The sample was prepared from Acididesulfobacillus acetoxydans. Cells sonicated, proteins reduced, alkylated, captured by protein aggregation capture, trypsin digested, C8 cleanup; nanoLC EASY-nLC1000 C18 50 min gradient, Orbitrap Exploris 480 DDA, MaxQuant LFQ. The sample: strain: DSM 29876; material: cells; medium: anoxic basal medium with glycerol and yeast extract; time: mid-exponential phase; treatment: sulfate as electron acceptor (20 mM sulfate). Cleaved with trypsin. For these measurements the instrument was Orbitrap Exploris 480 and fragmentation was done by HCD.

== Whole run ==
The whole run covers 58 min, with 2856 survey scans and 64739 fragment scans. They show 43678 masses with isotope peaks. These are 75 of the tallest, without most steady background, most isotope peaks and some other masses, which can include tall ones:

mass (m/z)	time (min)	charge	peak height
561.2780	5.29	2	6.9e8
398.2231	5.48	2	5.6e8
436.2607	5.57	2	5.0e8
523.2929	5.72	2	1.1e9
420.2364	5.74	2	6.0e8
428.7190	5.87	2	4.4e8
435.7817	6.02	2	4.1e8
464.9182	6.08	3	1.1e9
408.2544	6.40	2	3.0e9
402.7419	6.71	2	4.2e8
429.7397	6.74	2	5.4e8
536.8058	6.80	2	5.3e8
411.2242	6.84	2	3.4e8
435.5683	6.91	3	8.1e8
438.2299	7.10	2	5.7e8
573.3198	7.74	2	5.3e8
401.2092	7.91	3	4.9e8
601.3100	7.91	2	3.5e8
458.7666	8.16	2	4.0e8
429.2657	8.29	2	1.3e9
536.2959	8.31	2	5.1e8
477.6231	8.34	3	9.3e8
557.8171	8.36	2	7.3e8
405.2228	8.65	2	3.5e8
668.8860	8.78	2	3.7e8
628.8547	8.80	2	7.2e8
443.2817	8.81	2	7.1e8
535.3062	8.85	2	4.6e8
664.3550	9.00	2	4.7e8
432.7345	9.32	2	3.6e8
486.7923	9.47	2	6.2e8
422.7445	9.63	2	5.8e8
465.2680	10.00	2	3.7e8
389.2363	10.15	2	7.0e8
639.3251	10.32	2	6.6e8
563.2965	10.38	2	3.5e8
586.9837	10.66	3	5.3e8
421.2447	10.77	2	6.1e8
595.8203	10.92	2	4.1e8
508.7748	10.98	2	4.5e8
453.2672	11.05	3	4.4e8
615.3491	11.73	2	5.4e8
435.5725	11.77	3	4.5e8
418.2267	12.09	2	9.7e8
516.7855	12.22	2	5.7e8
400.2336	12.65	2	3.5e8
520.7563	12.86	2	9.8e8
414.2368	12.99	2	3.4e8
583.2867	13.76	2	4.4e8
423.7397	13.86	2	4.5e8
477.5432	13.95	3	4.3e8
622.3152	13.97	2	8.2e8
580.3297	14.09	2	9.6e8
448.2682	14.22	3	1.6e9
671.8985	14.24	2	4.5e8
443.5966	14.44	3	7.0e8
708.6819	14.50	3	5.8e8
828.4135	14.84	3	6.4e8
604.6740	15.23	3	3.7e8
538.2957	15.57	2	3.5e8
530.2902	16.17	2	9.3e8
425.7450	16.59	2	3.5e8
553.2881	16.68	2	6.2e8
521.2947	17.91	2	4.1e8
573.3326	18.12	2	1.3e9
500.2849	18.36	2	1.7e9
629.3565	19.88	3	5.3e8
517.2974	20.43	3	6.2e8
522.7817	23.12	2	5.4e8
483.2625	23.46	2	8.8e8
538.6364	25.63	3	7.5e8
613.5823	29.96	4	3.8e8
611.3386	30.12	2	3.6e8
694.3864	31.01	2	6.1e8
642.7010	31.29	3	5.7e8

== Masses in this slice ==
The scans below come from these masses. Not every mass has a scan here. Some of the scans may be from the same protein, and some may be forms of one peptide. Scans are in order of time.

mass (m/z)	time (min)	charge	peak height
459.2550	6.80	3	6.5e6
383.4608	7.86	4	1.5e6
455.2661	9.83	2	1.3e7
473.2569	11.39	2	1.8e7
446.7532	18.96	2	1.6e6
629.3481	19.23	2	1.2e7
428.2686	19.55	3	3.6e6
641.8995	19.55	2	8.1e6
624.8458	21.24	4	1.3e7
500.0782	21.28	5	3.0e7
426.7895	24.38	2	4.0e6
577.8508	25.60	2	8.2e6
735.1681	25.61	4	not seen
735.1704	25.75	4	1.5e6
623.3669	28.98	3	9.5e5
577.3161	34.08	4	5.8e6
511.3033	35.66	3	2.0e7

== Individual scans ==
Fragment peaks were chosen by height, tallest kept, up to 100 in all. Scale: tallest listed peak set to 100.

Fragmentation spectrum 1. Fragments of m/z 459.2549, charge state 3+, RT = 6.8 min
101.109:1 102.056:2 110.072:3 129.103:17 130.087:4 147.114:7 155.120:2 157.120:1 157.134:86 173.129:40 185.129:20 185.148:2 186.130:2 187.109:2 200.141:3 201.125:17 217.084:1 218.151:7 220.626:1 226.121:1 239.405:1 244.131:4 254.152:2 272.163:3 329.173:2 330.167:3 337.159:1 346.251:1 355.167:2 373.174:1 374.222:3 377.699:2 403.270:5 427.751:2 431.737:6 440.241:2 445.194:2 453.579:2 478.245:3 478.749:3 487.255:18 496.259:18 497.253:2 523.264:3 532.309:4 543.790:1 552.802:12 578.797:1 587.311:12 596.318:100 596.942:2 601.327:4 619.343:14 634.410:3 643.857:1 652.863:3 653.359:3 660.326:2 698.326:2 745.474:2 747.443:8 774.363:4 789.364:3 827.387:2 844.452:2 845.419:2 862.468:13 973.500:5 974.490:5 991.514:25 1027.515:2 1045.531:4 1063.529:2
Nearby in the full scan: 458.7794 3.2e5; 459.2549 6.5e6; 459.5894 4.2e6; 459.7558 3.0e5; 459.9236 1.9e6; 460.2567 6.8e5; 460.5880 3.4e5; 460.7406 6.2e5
Peptide call: AISIEDKSEGKAK, 99%
Protein: ABC transporter (DEACI_2835, A0A8S0WGT0)
Fragment matches:
| m/z | ion |
|---|---|
| 101.109 | K immonium |
| 102.056 | E immonium |
| 129.103 | y_1-H2O |
| 130.087 | y_1-NH3 |
| 147.114 | y_1 |
| 157.134 | a_2 |
| 185.129 | b_2 |
| 186.130 | b_2+i |
| 200.141 | y_2-H2O |
| 201.125 | y_2-NH3 |
| 217.084 | SE internal |
| 218.151 | y_2 |
| 244.131 | DK internal |
| 254.152 | b_3-H2O |
| 272.163 | b_3 |
| 330.167 | SIE internal |
| 346.251 | y_3 |
| 373.174 | EDK internal |
| 374.222 | y_7^2 |
| 403.270 | y_4 |
| 431.737 | y_8^2 |
| 445.194 | SIED internal |
| 453.579 | precursor-NH3^3 |
| 478.245 | b_9-H2O^2 |
| 478.749 | b_9-H2O^2+i |
| 487.255 | b_9^2 |
| 496.259 | y_9^2 |
| 532.309 | y_5 |
| 543.790 | y_10-H2O^2 |
| 552.802 | y_10^2 |
| 587.311 | y_11-H2O^2 |
| 596.318 | y_11^2 |
| 601.327 | y_6-H2O |
| 619.343 | y_6 |
| 643.857 | y_12-H2O^2 |
| 652.863 | y_12^2 |
| 653.359 | y_12^2+i |
| 747.443 | y_7 |
| 844.452 | b_8 |
| 862.468 | y_8 |
| 973.500 | b_9 |
| 974.490 | y_9-NH3 |
| 991.514 | y_9 |

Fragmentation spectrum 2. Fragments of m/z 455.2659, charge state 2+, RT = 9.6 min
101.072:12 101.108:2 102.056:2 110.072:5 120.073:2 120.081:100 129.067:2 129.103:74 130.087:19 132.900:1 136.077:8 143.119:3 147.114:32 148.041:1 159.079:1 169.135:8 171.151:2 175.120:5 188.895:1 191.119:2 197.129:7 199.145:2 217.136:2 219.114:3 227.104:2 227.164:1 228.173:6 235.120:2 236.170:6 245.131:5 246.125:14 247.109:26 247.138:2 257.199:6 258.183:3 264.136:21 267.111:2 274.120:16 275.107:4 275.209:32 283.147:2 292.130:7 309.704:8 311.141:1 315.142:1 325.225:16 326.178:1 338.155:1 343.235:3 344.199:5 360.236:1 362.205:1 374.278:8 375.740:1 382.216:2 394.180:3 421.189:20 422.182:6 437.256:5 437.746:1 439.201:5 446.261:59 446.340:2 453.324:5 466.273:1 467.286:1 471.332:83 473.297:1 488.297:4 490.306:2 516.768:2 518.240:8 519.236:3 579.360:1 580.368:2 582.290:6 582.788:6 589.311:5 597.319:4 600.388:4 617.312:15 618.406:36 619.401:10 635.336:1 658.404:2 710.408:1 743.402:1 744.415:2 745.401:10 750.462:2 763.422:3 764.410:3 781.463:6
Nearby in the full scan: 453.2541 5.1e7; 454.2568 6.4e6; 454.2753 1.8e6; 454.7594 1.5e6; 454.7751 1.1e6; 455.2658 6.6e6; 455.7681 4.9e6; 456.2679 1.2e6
Peptide call: QYFPVKK, 99%
Protein: ABC transporter (DEACI_2835, A0A8S0WGT0)
Fragment matches:
| m/z | ion |
|---|---|
| 101.072 | a_1 |
| 101.108 | K immonium |
| 120.081 | F immonium |
| 129.103 | y_1-H2O |
| 130.087 | y_1-NH3 |
| 136.077 | Y immonium |
| 147.114 | y_1 |
| 169.135 | PV-CO internal |
| 197.129 | PV internal |
| 217.136 | FP-CO internal |
| 228.173 | VK internal |
| 236.170 | y_4^2 |
| 245.131 | FP internal |
| 257.199 | y_2-H2O |
| 258.183 | y_2-NH3 |
| 264.136 | a_2 |
| 274.120 | b_2-H2O |
| 275.107 | b_2-NH3 |
| 275.209 | y_2 |
| 283.147 | YF-CO internal |
| 292.130 | b_2 |
| 309.704 | y_5^2 |
| 311.141 | YF internal |
| 325.225 | PVK internal |
| 344.199 | FPV internal |
| 374.278 | y_3 |
| 382.216 | b_6^2 |
| 421.189 | b_3-H2O |
| 439.201 | b_3 |
| 446.261 | precursor-H2O^2 |
| 453.324 | y_4-H2O |
| 471.332 | y_4 |
| 518.240 | b_4-H2O |
| 617.312 | b_5-H2O |
| 618.406 | y_5 |
| 745.401 | b_6-H2O |
| 763.422 | b_6 |
| 781.463 | y_6 |

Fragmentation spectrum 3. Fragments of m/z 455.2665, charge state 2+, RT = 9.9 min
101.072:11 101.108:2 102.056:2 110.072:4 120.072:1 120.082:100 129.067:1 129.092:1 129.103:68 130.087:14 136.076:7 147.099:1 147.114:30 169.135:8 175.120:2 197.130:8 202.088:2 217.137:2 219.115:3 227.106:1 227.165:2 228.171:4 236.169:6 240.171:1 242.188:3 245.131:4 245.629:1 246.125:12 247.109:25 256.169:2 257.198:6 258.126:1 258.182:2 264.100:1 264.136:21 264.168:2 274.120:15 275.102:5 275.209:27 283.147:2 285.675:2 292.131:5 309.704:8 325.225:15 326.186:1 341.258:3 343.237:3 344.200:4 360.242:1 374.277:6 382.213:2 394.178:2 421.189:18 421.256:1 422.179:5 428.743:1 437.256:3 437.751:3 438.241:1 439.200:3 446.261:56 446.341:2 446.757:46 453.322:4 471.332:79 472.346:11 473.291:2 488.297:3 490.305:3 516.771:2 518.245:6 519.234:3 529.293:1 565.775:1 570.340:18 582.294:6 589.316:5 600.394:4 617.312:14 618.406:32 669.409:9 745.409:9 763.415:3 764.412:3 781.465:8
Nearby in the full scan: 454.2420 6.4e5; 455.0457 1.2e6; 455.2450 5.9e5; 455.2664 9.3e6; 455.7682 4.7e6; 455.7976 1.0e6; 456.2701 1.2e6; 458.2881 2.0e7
The same precursor as scan 2 and at about the same time. The peaks in common include scan 2's y_1, y_2, y_3, y_4, y_4^2, y_5, y_5^2 and y_6.
Peptide call: QYFPVKK, 99%
Protein: ABC transporter (DEACI_2835, A0A8S0WGT0)
Fragment matches:
| m/z | ion |
|---|---|
| 101.072 | a_1 |
| 101.108 | K immonium |
| 120.082 | F immonium |
| 129.103 | y_1-H2O |
| 130.087 | y_1-NH3 |
| 136.076 | Y immonium |
| 147.114 | y_1 |
| 169.135 | PV-CO internal |
| 197.130 | PV internal |
| 217.137 | FP-CO internal |
| 228.171 | VK internal |
| 236.169 | y_4^2 |
| 245.131 | FP internal |
| 257.198 | y_2-H2O |
| 258.182 | y_2-NH3 |
| 264.136 | a_2 |
| 274.120 | b_2-H2O |
| 275.102 | b_2-NH3 |
| 275.209 | y_2 |
| 292.131 | b_2 |
| 309.704 | y_5^2 |
| 325.225 | PVK internal |
| 344.200 | FPV internal |
| 374.277 | y_3 |
| 382.213 | b_6^2 |
| 421.189 | b_3-H2O |
| 439.200 | b_3 |
| 446.261 | precursor-H2O^2 |
| 446.757 | precursor-NH3^2 |
| 453.322 | y_4-H2O |
| 471.332 | y_4 |
| 518.245 | b_4-H2O |
| 617.312 | b_5-H2O |
| 618.406 | y_5 |
| 745.409 | b_6-H2O |
| 763.415 | b_6 |
| 781.465 | y_6 |

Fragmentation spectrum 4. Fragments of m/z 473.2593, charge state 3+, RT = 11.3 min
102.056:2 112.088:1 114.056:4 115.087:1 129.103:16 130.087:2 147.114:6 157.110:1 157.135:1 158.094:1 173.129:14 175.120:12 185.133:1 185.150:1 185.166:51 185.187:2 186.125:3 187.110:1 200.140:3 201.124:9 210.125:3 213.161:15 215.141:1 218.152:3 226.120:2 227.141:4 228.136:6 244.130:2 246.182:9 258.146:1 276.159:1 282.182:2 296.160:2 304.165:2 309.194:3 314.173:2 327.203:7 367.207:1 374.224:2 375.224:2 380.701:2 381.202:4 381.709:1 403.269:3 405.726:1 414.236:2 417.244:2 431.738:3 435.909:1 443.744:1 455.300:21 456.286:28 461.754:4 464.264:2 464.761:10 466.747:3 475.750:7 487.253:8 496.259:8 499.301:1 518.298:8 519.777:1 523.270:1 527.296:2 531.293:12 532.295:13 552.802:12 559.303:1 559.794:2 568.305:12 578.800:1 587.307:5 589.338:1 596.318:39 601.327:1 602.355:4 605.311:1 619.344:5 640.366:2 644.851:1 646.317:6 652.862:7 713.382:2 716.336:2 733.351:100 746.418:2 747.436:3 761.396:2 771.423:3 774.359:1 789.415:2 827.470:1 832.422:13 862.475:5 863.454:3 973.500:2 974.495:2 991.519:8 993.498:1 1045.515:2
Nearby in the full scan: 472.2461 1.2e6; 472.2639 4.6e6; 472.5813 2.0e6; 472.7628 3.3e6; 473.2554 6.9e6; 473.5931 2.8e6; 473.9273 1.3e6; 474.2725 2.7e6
Against scan 1, the neutral mass is about 42.01 Da heavier. Recurring here: that scan's y_7^2, y_8, y_8^2, y_9, y_9^2, y_10^2, y_11^2 and y_12^2. Moved by the same mass: that scan's b_2 to 227.141, b_3 to 314.173.
Peptide call: [Acetyl]-AISIEDKSEGKAK, 99%
Protein: ABC transporter (DEACI_2835, A0A8S0WGT0)
Fragment matches:
| m/z | ion |
|---|---|
| 102.056 | E immonium |
| 114.056 | b_1 |
| 129.103 | y_1-H2O |
| 130.087 | y_1-NH3 |
| 147.114 | y_1 |
| 200.140 | y_2-H2O |
| 201.124 | y_2-NH3 |
| 218.152 | y_2 |
| 227.141 | b_2 |
| 258.146 | y_5-NH3^2 |
| 296.160 | b_3-H2O |
| 314.173 | b_3 |
| 374.224 | y_7^2 |
| 403.269 | y_4 |
| 431.738 | y_8^2 |
| 487.253 | y_9-H2O^2 |
| 496.259 | y_9^2 |
| 552.802 | y_10^2 |
| 587.307 | y_11-H2O^2 |
| 596.318 | y_11^2 |
| 619.344 | y_6 |
| 652.862 | y_12^2 |
| 747.436 | y_7 |
| 862.475 | y_8 |
| 973.500 | y_9-H2O |
| 974.495 | y_9-H2O+i |
| 991.519 | y_9 |
Likely also present: LVSDNLER [z=2] - y_1 175.120, b_2 213.161, y_2 304.165, y_4 531.293, y_5 646.317, y_6 733.351, y_7 832.422

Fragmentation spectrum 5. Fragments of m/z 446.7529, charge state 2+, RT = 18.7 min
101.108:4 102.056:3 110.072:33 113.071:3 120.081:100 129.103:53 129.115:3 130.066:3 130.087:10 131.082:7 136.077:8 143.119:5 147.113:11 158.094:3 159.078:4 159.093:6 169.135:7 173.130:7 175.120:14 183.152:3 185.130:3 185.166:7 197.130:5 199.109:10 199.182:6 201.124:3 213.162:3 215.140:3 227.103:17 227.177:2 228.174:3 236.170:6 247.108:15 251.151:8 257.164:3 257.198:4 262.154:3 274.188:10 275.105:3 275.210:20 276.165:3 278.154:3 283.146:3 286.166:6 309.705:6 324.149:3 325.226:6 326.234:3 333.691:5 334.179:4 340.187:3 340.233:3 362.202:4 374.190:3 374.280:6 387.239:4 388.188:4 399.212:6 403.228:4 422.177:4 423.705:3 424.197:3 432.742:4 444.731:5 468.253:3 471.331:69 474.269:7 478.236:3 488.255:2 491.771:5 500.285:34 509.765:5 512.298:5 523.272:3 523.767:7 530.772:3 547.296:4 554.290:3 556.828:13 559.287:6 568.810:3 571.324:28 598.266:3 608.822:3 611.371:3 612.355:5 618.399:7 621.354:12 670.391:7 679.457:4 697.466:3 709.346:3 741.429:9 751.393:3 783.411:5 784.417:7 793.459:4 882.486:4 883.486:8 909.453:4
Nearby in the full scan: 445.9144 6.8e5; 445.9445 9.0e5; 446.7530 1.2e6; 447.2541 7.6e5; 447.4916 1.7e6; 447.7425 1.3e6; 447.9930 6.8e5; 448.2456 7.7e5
Relative to scan 2, this peptide measures about 17.03 Da lighter. Recurring here: scan 2's y_1, y_2, y_3, y_4, y_4^2, y_5 and y_5^2. Moved by the same mass: that scan's b_2 to 275.105, b_3 to 422.177.
Peptide call: [Gln->pyro-Glu]-QYFPVKK, 98%
Protein: ABC transporter (DEACI_2835, A0A8S0WGT0)
Fragment matches:
| m/z | ion |
|---|---|
| 101.108 | K immonium |
| 120.081 | F immonium |
| 129.103 | y_1-H2O |
| 130.087 | y_1-NH3 |
| 136.077 | Y immonium |
| 147.113 | y_1 |
| 236.170 | y_4^2 |
| 247.108 | a_2 |
| 257.198 | y_2-H2O |
| 275.105 | b_2 |
| 275.210 | y_2 |
| 309.705 | y_5^2 |
| 325.226 | PVK internal |
| 374.280 | y_3 |
| 422.177 | b_3 |
| 471.331 | y_4 |
| 618.399 | y_5 |
Likely also present: KVIIVGDVLHSR [z=3] - y_1 175.120, b_2 228.174, y_2 262.154, y_3 399.212, y_4 512.298, y_5 611.371, y_8 882.486

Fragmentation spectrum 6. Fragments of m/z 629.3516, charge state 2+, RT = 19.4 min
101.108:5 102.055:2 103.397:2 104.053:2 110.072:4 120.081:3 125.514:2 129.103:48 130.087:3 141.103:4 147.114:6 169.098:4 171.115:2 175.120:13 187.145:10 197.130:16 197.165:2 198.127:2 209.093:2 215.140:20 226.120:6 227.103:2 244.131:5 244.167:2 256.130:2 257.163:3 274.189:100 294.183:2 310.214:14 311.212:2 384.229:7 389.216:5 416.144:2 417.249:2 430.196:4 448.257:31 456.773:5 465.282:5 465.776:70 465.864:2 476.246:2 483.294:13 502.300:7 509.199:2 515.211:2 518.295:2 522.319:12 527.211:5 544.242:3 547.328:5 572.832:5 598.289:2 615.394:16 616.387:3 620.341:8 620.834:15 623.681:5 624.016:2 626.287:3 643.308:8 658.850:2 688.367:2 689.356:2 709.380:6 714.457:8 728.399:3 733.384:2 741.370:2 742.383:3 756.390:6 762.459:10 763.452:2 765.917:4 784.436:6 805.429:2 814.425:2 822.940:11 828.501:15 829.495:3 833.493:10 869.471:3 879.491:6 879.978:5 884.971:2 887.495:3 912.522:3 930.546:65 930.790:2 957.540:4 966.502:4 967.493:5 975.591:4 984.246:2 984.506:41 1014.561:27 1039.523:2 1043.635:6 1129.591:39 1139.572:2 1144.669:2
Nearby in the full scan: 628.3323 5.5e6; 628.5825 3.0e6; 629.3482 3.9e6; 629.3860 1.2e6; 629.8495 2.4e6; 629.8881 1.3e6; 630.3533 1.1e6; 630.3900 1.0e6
Peptide call: KDGENVLLDVR, 99%
Protein: ABC transporter (DEACI_2835, A0A8S0WGT0)
Fragment matches:
| m/z | ion |
|---|---|
| 101.108 | a_1 |
| 102.055 | E immonium |
| 175.120 | y_1 |
| 226.120 | b_2-H2O |
| 227.103 | b_2-NH3 |
| 244.131 | b_2 |
| 257.163 | y_2-NH3 |
| 274.189 | y_2 |
| 389.216 | y_3 |
| 416.144 | DGEN internal |
| 430.196 | b_4 |
| 502.300 | y_4 |
| 527.211 | b_5-NH3 |
| 544.242 | b_5 |
| 615.394 | y_5 |
| 620.341 | precursor-H2O^2 |
| 620.834 | precursor-NH3^2 |
| 626.287 | b_6-NH3 |
| 643.308 | b_6 |
| 714.457 | y_6 |
| 728.399 | a_7 |
| 756.390 | b_7 |
| 828.501 | y_7 |
| 869.471 | b_8 |
| 957.540 | y_8 |
| 966.502 | b_9-H2O |
| 984.506 | b_9 |
| 1014.561 | y_9 |
| 1129.591 | y_10 |

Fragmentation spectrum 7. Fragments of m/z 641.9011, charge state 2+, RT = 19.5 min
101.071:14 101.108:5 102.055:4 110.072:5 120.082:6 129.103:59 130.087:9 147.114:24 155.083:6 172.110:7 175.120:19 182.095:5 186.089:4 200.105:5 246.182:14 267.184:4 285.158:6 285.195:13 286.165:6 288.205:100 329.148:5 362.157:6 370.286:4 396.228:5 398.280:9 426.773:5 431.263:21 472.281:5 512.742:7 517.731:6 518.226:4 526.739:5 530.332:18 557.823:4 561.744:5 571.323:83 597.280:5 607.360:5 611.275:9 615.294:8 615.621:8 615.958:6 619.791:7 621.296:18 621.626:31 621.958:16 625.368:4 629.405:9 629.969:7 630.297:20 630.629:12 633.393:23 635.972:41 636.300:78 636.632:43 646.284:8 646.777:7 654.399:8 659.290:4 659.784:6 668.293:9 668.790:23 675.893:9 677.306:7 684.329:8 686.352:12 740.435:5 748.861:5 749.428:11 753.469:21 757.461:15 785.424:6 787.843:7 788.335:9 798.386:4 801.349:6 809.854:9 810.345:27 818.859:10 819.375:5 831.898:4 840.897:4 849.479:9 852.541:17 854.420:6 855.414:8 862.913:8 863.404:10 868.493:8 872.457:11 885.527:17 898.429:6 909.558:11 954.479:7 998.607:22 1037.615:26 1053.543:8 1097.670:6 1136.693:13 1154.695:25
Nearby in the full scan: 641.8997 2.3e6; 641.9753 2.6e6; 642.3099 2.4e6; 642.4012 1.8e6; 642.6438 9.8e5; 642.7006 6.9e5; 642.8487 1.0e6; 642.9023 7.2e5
Peptide call: KGVLQQVVGQVK, 99%
Protein: ABC transporter (DEACI_2835, A0A8S0WGT0)
Fragment matches:
| m/z | ion |
|---|---|
| 101.071 | Q immonium |
| 101.108 | a_1 |
| 129.103 | y_1-H2O |
| 130.087 | y_1-NH3 |
| 147.114 | y_1 |
| 246.182 | y_2 |
| 267.184 | b_3-H2O |
| 285.158 | VGQ internal |
| 285.195 | b_3 |
| 370.286 | a_4 |
| 398.280 | b_4 |
| 426.773 | b_8^2 |
| 431.263 | y_4 |
| 530.332 | y_5 |
| 629.405 | y_6 |
| 633.393 | precursor-NH3^2 |
| 654.399 | b_6 |
| 740.435 | y_7-NH3 |
| 753.469 | b_7 |
| 757.461 | y_7 |
| 852.541 | b_8 |
| 868.493 | y_8-NH3 |
| 885.527 | y_8 |
| 909.558 | b_9 |
| 998.607 | y_9 |
| 1037.615 | b_10 |
| 1097.670 | y_10 |
| 1136.693 | b_11 |
| 1154.695 | y_11 |

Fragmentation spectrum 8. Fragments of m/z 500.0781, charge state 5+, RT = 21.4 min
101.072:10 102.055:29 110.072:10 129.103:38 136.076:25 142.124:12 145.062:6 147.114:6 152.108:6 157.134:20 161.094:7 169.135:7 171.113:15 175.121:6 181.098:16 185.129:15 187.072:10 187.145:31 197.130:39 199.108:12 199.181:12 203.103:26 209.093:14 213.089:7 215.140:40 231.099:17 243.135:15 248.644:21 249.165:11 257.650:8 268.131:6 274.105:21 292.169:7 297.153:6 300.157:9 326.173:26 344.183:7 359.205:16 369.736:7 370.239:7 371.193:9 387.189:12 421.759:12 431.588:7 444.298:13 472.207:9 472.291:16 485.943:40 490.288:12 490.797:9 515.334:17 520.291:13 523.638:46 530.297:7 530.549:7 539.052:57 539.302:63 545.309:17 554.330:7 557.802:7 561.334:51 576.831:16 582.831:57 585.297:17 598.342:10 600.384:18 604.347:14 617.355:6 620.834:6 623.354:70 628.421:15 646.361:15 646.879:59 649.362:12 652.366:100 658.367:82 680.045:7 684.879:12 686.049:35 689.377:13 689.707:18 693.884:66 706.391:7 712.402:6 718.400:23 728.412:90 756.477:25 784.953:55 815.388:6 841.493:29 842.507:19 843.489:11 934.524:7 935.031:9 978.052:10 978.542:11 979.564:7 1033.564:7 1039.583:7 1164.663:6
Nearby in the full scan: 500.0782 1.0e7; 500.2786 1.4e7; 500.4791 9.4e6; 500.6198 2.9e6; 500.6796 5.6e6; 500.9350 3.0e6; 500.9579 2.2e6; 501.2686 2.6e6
Peptide call: LTEPTSGEIIYKGQHLEKLSPR, 99%
Protein: ABC transporter (DEACI_2835, A0A8S0WGT0)
Fragment matches:
| m/z | ion |
|---|---|
| 101.072 | Q immonium |
| 102.055 | E immonium |
| 110.072 | H immonium |
| 136.076 | Y immonium |
| 145.062 | SG internal |
| 171.113 | PT-CO internal |
| 175.121 | y_1 |
| 181.098 | PT-H2O internal |
| 187.072 | GE internal |
| 187.145 | a_2 |
| 197.130 | b_2-H2O |
| 199.108 | PT internal |
| 203.103 | TE-CO internal |
| 213.089 | TE-H2O internal |
| 215.140 | b_2 |
| 231.099 | TE internal |
| 274.105 | SGE internal |
| 292.169 | YK internal |
| 300.157 | GEI internal |
| 326.173 | b_3-H2O |
| 344.183 | b_3 |
| 359.205 | y_3 |
| 387.189 | SGEI internal |
| 421.759 | y_7^2 |
| 431.588 | y_11^3 |
| 472.207 | PTSGE internal |
| 472.291 | y_4 |
| 485.943 | y_12^3 |
| 490.288 | y_8^2 |
| 523.638 | y_13^3 |
| 545.309 | y_9-H2O^2 |
| 561.334 | y_14^3 |
| 582.831 | y_10^2 |
| 600.384 | y_5 |
| 604.347 | y_15^3 |
| 623.354 | y_16^3 |
| 646.879 | y_11^2 |
| 652.366 | y_17^3 |
| 686.049 | y_18^3 |
| 712.402 | y_6-NH3 |
| 718.400 | y_19^3 |
| 728.412 | y_12^2 |
| 784.953 | y_13^2 |
| 815.388 | b_8 |
| 841.493 | y_14^2 |
| 842.507 | y_7 |
| 934.524 | y_16^2 |
| 935.031 | y_16^2+i |
| 978.052 | y_17^2 |
| 979.564 | y_8 |
| 1164.663 | y_10 |
Likely also present: LEQLAGVIR [z=2] - b_2 243.135, b_3 371.193, y_4 444.298, y_5 515.334, y_6 628.421, y_7 756.477

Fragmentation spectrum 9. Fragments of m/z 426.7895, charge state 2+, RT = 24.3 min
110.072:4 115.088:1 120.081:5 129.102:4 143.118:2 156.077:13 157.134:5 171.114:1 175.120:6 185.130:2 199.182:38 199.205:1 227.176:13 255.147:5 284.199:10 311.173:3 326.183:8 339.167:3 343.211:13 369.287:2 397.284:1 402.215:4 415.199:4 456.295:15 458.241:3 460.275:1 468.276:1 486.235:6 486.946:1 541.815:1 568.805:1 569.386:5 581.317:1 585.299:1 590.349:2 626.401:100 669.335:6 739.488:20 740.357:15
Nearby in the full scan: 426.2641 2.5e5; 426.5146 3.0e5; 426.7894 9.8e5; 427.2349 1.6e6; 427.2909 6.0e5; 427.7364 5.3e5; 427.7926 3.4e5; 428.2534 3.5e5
Peptide call: ILGIIPAR, 99%
Protein: Cytidylyltransferase (DEACI_2066, A0A8S0WI83)
Fragment matches:
| m/z | ion |
|---|---|
| 143.118 | LG-CO internal |
| 171.114 | LG internal |
| 175.120 | y_1 |
| 199.182 | a_2 |
| 227.176 | b_2 |
| 284.199 | b_3 |
| 326.183 | y_3-NH3 |
| 343.211 | y_3 |
| 369.287 | a_4 |
| 397.284 | b_4 |
| 456.295 | y_4 |
| 626.401 | y_6 |
| 739.488 | y_7 |

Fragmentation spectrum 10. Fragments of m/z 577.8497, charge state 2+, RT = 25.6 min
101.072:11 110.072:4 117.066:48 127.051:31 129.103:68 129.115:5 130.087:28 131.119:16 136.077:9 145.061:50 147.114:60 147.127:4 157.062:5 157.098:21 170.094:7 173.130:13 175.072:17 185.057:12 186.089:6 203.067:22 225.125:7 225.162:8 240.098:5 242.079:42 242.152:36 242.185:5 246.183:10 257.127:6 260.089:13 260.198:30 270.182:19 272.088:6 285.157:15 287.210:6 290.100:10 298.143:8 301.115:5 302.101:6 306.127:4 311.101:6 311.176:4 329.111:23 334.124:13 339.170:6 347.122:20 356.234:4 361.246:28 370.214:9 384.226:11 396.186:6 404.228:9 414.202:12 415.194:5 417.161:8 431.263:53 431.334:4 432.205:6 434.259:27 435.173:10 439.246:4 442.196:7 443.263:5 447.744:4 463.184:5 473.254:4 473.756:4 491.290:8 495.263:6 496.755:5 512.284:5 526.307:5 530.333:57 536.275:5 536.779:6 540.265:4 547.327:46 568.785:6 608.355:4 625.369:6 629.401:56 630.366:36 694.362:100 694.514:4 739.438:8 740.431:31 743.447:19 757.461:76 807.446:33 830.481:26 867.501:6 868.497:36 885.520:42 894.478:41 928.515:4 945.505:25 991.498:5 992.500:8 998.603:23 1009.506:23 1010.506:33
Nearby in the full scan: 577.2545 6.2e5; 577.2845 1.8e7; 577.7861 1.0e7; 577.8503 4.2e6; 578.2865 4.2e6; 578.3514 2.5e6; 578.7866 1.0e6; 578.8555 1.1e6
Relative to scan 7, this peptide measures about 128.10 Da lighter. Shared peaks include scan 7's y_1, y_2, y_4, y_5, y_6, y_7, y_8 and y_9. Shifted by that mass: that scan's b_3 to 157.098 (b_2 here), b_4 to 270.182 (b_3 here), b_7 to 625.369 (b_6 here).
Peptide call: GVLQQVVGQVK, 99%
Protein: ABC transporter (DEACI_2835, A0A8S0WGT0)
Fragment matches:
| m/z | ion |
|---|---|
| 101.072 | Q immonium |
| 129.103 | a_2 |
| 130.087 | y_1-NH3 |
| 147.114 | y_1 |
| 157.098 | b_2 |
| 242.185 | a_3 |
| 246.183 | y_2 |
| 270.182 | b_3 |
| 285.157 | VGQ internal |
| 384.226 | QVVG internal |
| 431.263 | y_4 |
| 443.263 | y_8^2 |
| 491.290 | y_9-NH3^2 |
| 530.333 | y_5 |
| 625.369 | b_6 |
| 629.401 | y_6 |
| 740.431 | y_7-NH3 |
| 757.461 | y_7 |
| 868.497 | y_8-NH3 |
| 885.520 | y_8 |
| 998.603 | y_9 |
Likely also present: GSDSIM[Oxidation]WTLK [z=2] - b_2 145.061, b_3 260.089, y_2 260.198, b_4 347.122, y_3 361.246, y_4 547.327, y_5 694.362, y_6 807.446, y_7 894.478, y_8 1009.506

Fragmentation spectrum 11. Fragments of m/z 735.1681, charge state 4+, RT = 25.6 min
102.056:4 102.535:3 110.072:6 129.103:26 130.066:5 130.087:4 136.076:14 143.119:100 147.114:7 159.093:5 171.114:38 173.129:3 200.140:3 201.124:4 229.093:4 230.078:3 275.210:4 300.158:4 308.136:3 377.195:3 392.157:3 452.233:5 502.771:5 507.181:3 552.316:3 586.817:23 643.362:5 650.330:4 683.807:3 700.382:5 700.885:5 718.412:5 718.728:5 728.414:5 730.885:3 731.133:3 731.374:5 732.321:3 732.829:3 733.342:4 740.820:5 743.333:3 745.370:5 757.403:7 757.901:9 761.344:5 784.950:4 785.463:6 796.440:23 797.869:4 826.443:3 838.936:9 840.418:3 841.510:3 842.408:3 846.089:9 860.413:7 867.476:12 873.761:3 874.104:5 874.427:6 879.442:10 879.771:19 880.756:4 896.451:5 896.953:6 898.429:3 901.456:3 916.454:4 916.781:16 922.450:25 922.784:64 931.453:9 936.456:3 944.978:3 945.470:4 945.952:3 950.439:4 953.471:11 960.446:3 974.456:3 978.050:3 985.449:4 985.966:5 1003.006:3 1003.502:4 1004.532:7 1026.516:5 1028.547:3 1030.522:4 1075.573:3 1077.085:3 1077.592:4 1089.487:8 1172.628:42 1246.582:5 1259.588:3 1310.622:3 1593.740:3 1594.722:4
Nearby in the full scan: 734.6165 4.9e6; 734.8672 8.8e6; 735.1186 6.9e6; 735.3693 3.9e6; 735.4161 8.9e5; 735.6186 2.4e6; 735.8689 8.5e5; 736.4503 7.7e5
Compared with scan 8, the neutral mass is about 441.29 Da heavier. Shared peaks include that scan's y_12^2, y_13^2 and y_17^2. Shifted by that mass: that scan's b_3 to 785.463 (b_7 here).
Peptide call: SILKLTEPTSGEIIYKGQHLEKLSPR, 60%
Protein: ABC transporter (DEACI_2835, A0A8S0WGT0), if the peptide is right
Fragment matches:
| m/z | ion |
|---|---|
| 102.056 | E immonium |
| 110.072 | H immonium |
| 136.076 | Y immonium |
| 173.129 | a_2 |
| 201.124 | b_2 |
| 728.414 | y_12^2 |
| 784.950 | y_13^2 |
| 785.463 | b_7 |
| 978.050 | y_17^2 |
| 1028.547 | y_18^2 |
| 1077.085 | y_19^2 |
| 1077.592 | y_19^2+i |
Likely also present: AVETGRMWVNDYNNLPAHAPFGGYKK [z=4] - y_1 147.114, b_2 171.114, y_2 275.210, b_3 300.158, y_5 552.316, b_7 745.370, y_7 796.440, y_8 867.476, b_8 931.453, y_9 1004.532, b_9 1030.522, y_10 1075.573, y_11 1172.628, b_11 1259.588

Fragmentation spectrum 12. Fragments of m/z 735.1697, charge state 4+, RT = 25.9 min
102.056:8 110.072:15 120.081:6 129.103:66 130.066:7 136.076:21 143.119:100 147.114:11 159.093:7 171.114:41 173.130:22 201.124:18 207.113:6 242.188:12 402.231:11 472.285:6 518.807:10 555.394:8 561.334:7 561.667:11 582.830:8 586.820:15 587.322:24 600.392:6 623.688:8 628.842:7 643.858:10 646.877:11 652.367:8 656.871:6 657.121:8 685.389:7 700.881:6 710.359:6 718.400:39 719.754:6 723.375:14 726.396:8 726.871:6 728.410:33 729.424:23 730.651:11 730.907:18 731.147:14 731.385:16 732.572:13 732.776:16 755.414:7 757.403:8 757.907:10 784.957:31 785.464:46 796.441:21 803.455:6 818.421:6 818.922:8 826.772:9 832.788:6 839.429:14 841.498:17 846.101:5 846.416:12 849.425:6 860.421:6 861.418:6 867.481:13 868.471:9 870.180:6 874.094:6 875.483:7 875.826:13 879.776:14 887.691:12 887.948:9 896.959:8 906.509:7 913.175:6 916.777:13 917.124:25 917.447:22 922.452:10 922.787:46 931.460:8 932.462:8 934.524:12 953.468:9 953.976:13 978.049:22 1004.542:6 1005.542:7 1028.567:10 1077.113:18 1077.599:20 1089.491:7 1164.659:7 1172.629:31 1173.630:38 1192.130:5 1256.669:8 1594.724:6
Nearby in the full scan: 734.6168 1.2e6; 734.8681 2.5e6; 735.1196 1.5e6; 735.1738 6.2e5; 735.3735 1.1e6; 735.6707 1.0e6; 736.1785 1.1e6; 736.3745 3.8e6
Against scan 8, the neutral mass is about 441.30 Da heavier. The peaks in common include that scan's y_12^2, y_13^2, y_14^2, y_14^3, y_16^2, y_17^2, y_17^3 and y_19^3. Shifted by that mass: scan 8's b_3 to 785.464 (b_7 here), b_8 to 1256.669 (b_12 here).
Peptide call: SILKLTEPTSGEIIYKGQHLEKLSPR, 99%
Protein: ABC transporter (DEACI_2835, A0A8S0WGT0)
Fragment matches:
| m/z | ion |
|---|---|
| 102.056 | E immonium |
| 110.072 | H immonium |
| 136.076 | Y immonium |
| 173.130 | a_2 |
| 201.124 | b_2 |
| 472.285 | y_4 |
| 555.394 | b_5 |
| 561.334 | y_14^3 |
| 561.667 | y_14^3+i |
| 582.830 | y_10^2 |
| 600.392 | y_5 |
| 628.842 | b_12^2 |
| 646.877 | y_11^2 |
| 652.367 | y_17^3 |
| 656.871 | y_23^4 |
| 657.121 | y_23^4+i |
| 685.389 | b_13^2 |
| 718.400 | y_19^3 |
| 728.410 | y_12^2 |
| 729.424 | y_6 |
| 730.651 | precursor-H2O^4 |
| 730.907 | precursor-NH3^4 |
| 784.957 | y_13^2 |
| 785.464 | b_7 |
| 832.788 | y_22^3 |
| 841.498 | y_14^2 |
| 875.483 | y_23^3 |
| 913.175 | y_24^3 |
| 934.524 | y_16^2 |
| 978.049 | y_17^2 |
| 1028.567 | y_18^2 |
| 1164.659 | y_10 |
| 1192.130 | y_21^2 |
| 1256.669 | b_12 |
Likely also present: AVETGRMWVNDYNNLPAHAPFGGYKK [z=4] - y_1 147.114, b_2 171.114, y_7 796.441, y_8 867.481, y_9 1004.542, y_11 1172.629

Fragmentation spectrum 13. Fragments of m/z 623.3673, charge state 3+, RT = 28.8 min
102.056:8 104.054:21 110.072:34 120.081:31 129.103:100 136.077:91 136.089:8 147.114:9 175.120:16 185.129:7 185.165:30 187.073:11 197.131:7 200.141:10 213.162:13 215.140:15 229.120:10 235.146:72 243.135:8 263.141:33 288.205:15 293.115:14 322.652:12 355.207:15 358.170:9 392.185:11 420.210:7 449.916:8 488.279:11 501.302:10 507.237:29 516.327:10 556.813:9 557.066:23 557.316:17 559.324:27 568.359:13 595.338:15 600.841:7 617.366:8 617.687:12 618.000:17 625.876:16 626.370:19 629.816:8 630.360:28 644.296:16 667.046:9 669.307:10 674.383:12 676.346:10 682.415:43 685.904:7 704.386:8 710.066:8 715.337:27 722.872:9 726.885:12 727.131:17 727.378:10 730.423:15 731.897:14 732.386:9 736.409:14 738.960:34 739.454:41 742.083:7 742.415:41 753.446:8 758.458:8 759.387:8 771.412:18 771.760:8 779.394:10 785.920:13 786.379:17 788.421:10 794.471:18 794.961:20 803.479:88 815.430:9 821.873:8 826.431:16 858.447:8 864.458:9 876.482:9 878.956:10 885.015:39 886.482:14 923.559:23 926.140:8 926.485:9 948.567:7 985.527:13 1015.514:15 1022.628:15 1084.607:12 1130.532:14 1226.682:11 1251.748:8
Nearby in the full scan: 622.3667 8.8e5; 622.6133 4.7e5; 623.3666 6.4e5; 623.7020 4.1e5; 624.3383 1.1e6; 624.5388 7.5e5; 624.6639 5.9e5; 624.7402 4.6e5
Peptide call: VYELLDLVGLNRKHAK, 99%
Protein: ABC transporter (DEACI_2835, A0A8S0WGT0)
Fragment matches:
| m/z | ion |
|---|---|
| 102.056 | E immonium |
| 110.072 | H immonium |
| 129.103 | y_1-H2O |
| 136.077 | Y immonium |
| 147.114 | y_1 |
| 200.141 | y_2-H2O |
| 235.146 | a_2 |
| 263.141 | b_2 |
| 355.207 | y_3 |
| 392.185 | b_3 |
| 568.359 | y_10^2 |
| 617.366 | precursor-H2O^3 |
| 617.687 | precursor-NH3^3 |
| 625.876 | y_11^2 |
| 682.415 | y_12^2 |
| 738.960 | y_13^2 |
| 753.446 | y_6 |
| 794.471 | y_14-H2O^2 |
| 794.961 | y_14-NH3^2 |
| 803.479 | y_14^2 |
| 885.015 | y_15^2 |
| 923.559 | y_8 |
| 1022.628 | y_9 |

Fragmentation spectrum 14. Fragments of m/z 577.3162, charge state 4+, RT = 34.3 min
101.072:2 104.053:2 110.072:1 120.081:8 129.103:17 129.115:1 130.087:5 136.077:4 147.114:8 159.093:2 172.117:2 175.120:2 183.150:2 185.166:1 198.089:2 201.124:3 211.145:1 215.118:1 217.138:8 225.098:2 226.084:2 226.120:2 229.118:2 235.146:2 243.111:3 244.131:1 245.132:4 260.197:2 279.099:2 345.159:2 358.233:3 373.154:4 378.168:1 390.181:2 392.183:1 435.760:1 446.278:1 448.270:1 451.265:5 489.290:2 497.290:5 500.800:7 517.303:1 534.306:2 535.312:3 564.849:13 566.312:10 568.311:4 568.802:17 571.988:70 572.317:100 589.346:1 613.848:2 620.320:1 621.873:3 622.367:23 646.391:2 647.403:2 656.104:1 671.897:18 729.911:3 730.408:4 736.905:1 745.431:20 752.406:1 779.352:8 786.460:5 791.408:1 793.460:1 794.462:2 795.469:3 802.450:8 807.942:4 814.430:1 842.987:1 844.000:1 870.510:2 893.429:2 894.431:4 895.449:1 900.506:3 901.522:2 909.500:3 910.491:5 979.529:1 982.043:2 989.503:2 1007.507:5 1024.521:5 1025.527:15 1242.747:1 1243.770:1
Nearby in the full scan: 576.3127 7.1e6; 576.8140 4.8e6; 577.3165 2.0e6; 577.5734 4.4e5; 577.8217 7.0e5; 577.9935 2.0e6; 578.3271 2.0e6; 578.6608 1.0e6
Peptide call: MLVYDIISEPIKIHHLAEGK, 90%
Protein: ABC transporter (DEACI_2835, A0A8S0WGT0)
Fragment matches:
| m/z | ion |
|---|---|
| 104.053 | M immonium |
| 110.072 | H immonium |
| 129.103 | y_1-H2O |
| 130.087 | y_1-NH3 |
| 136.077 | Y immonium |
| 147.114 | y_1 |
| 217.138 | a_2 |
| 245.132 | b_2 |
| 517.303 | y_5 |
| 621.873 | y_11^2 |
| 729.911 | y_13^2 |
| 730.408 | y_13^2+i |
| 786.460 | y_14^2 |
| 791.408 | y_7 |
| 842.987 | y_15^2 |
| 900.506 | y_16^2 |
| 982.043 | y_17^2 |
| 1242.747 | y_11 |

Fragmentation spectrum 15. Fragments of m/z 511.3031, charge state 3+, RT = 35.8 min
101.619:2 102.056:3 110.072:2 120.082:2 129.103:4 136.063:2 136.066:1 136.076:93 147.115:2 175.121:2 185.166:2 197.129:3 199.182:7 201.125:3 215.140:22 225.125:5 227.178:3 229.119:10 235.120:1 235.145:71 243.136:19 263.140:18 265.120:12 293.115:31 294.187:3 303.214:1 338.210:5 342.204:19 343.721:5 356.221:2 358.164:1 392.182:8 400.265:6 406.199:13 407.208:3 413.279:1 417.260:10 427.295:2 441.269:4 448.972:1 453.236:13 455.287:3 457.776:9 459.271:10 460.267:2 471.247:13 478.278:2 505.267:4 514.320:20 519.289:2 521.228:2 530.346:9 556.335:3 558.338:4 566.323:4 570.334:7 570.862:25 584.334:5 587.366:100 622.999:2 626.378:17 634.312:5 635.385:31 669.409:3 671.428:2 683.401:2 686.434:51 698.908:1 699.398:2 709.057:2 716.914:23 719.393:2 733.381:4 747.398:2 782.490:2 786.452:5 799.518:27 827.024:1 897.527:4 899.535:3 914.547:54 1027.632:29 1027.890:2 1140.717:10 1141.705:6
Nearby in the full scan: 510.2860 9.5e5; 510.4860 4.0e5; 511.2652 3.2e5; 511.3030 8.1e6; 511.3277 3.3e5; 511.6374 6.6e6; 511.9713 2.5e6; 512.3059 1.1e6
Against scan 13, the neutral mass is about 336.19 Da lighter. Recurring here: scan 13's b_2, b_3 and y_1. Shifted by that mass, divided by the ion's charge: that scan's y_6 to 417.260 (y_3 here), y_8 to 587.366 (y_5 here), y_9 to 686.434 (y_6 here), y_10^2 to 400.265 (y_7^2 here), y_11^2 to 457.776 (y_8^2 here).
Peptide call: VYELLDLVGLNRK, 99%
Protein: ABC transporter (DEACI_2835, A0A8S0WGT0)
Fragment matches:
| m/z | ion |
|---|---|
| 102.056 | E immonium |
| 129.103 | y_1-H2O |
| 136.076 | Y immonium |
| 147.115 | y_1 |
| 199.182 | LL-CO internal |
| 201.125 | LD-CO internal |
| 215.140 | EL-CO internal |
| 225.125 | EL-H2O internal |
| 227.178 | LL internal |
| 229.119 | LD internal |
| 235.145 | a_2 |
| 243.136 | EL internal |
| 263.140 | b_2 |
| 265.120 | YE-CO internal |
| 293.115 | YE internal |
| 294.187 | y_5^2 |
| 303.214 | y_2 |
| 338.210 | ELL-H2O internal |
| 342.204 | LLD internal |
| 343.721 | y_6^2 |
| 356.221 | ELL internal |
| 392.182 | b_3 |
| 400.265 | y_7^2 |
| 406.199 | YEL internal |
| 417.260 | y_3 |
| 455.287 | LLDL internal |
| 457.776 | y_8^2 |
| 471.247 | ELLD internal |
| 478.278 | y_12^3 |
| 505.267 | b_4 |
| 514.320 | y_9^2 |
| 530.346 | y_4 |
| 570.334 | y_5-NH3 |
| 570.862 | y_10^2 |
| 587.366 | y_5 |
| 626.378 | y_11-H2O^2 |
| 635.385 | y_11^2 |
| 669.409 | y_6-NH3 |
| 686.434 | y_6 |
| 716.914 | y_12^2 |
| 733.381 | b_6 |
| 782.490 | y_7-NH3 |
| 799.518 | y_7 |
| 897.527 | y_8-NH3 |
| 914.547 | y_8 |
| 1027.632 | y_9 |
| 1140.717 | y_10 |

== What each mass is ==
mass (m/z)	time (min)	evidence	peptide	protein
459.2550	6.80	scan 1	AISIEDKSEGKAK	ABC transporter (A0A8S0WGT0)
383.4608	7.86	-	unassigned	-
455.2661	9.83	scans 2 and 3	QYFPVKK	ABC transporter (A0A8S0WGT0)
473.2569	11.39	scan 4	[Acetyl]-AISIEDKSEGKAK	ABC transporter (A0A8S0WGT0)
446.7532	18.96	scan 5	[Gln->pyro-Glu]-QYFPVKK	ABC transporter (A0A8S0WGT0)
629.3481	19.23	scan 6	KDGENVLLDVR	ABC transporter (A0A8S0WGT0)
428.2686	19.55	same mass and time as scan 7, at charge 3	KGVLQQVVGQVK	ABC transporter (A0A8S0WGT0)
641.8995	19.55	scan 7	KGVLQQVVGQVK	ABC transporter (A0A8S0WGT0)
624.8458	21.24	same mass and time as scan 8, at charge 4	LTEPTSGEIIYKGQHLEKLSPR	ABC transporter (A0A8S0WGT0)
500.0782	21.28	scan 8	LTEPTSGEIIYKGQHLEKLSPR	ABC transporter (A0A8S0WGT0)
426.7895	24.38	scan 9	ILGIIPAR	Cytidylyltransferase (A0A8S0WI83)
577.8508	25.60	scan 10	GVLQQVVGQVK	ABC transporter (A0A8S0WGT0)
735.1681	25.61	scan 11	SILKLTEPTSGEIIYKGQHLEKLSPR (uncertain)	ABC transporter (A0A8S0WGT0), if the peptide is right
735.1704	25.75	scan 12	SILKLTEPTSGEIIYKGQHLEKLSPR	ABC transporter (A0A8S0WGT0)
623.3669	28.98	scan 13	VYELLDLVGLNRKHAK	ABC transporter (A0A8S0WGT0)
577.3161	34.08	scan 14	MLVYDIISEPIKIHHLAEGK	ABC transporter (A0A8S0WGT0)
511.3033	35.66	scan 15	VYELLDLVGLNRK	ABC transporter (A0A8S0WGT0)

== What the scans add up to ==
- Scans 1, 2, 3, 4, 5, 6, 7, 8, 10, 12, 13, 14 and 15: 10 peptides of ABC transporter (DEACI_2835, A0A8S0WGT0). These scans cover residues 2-25, 29-46, 77-102, 126-145 and 151-166 of its 339 residues. Scan 11 may belong here too.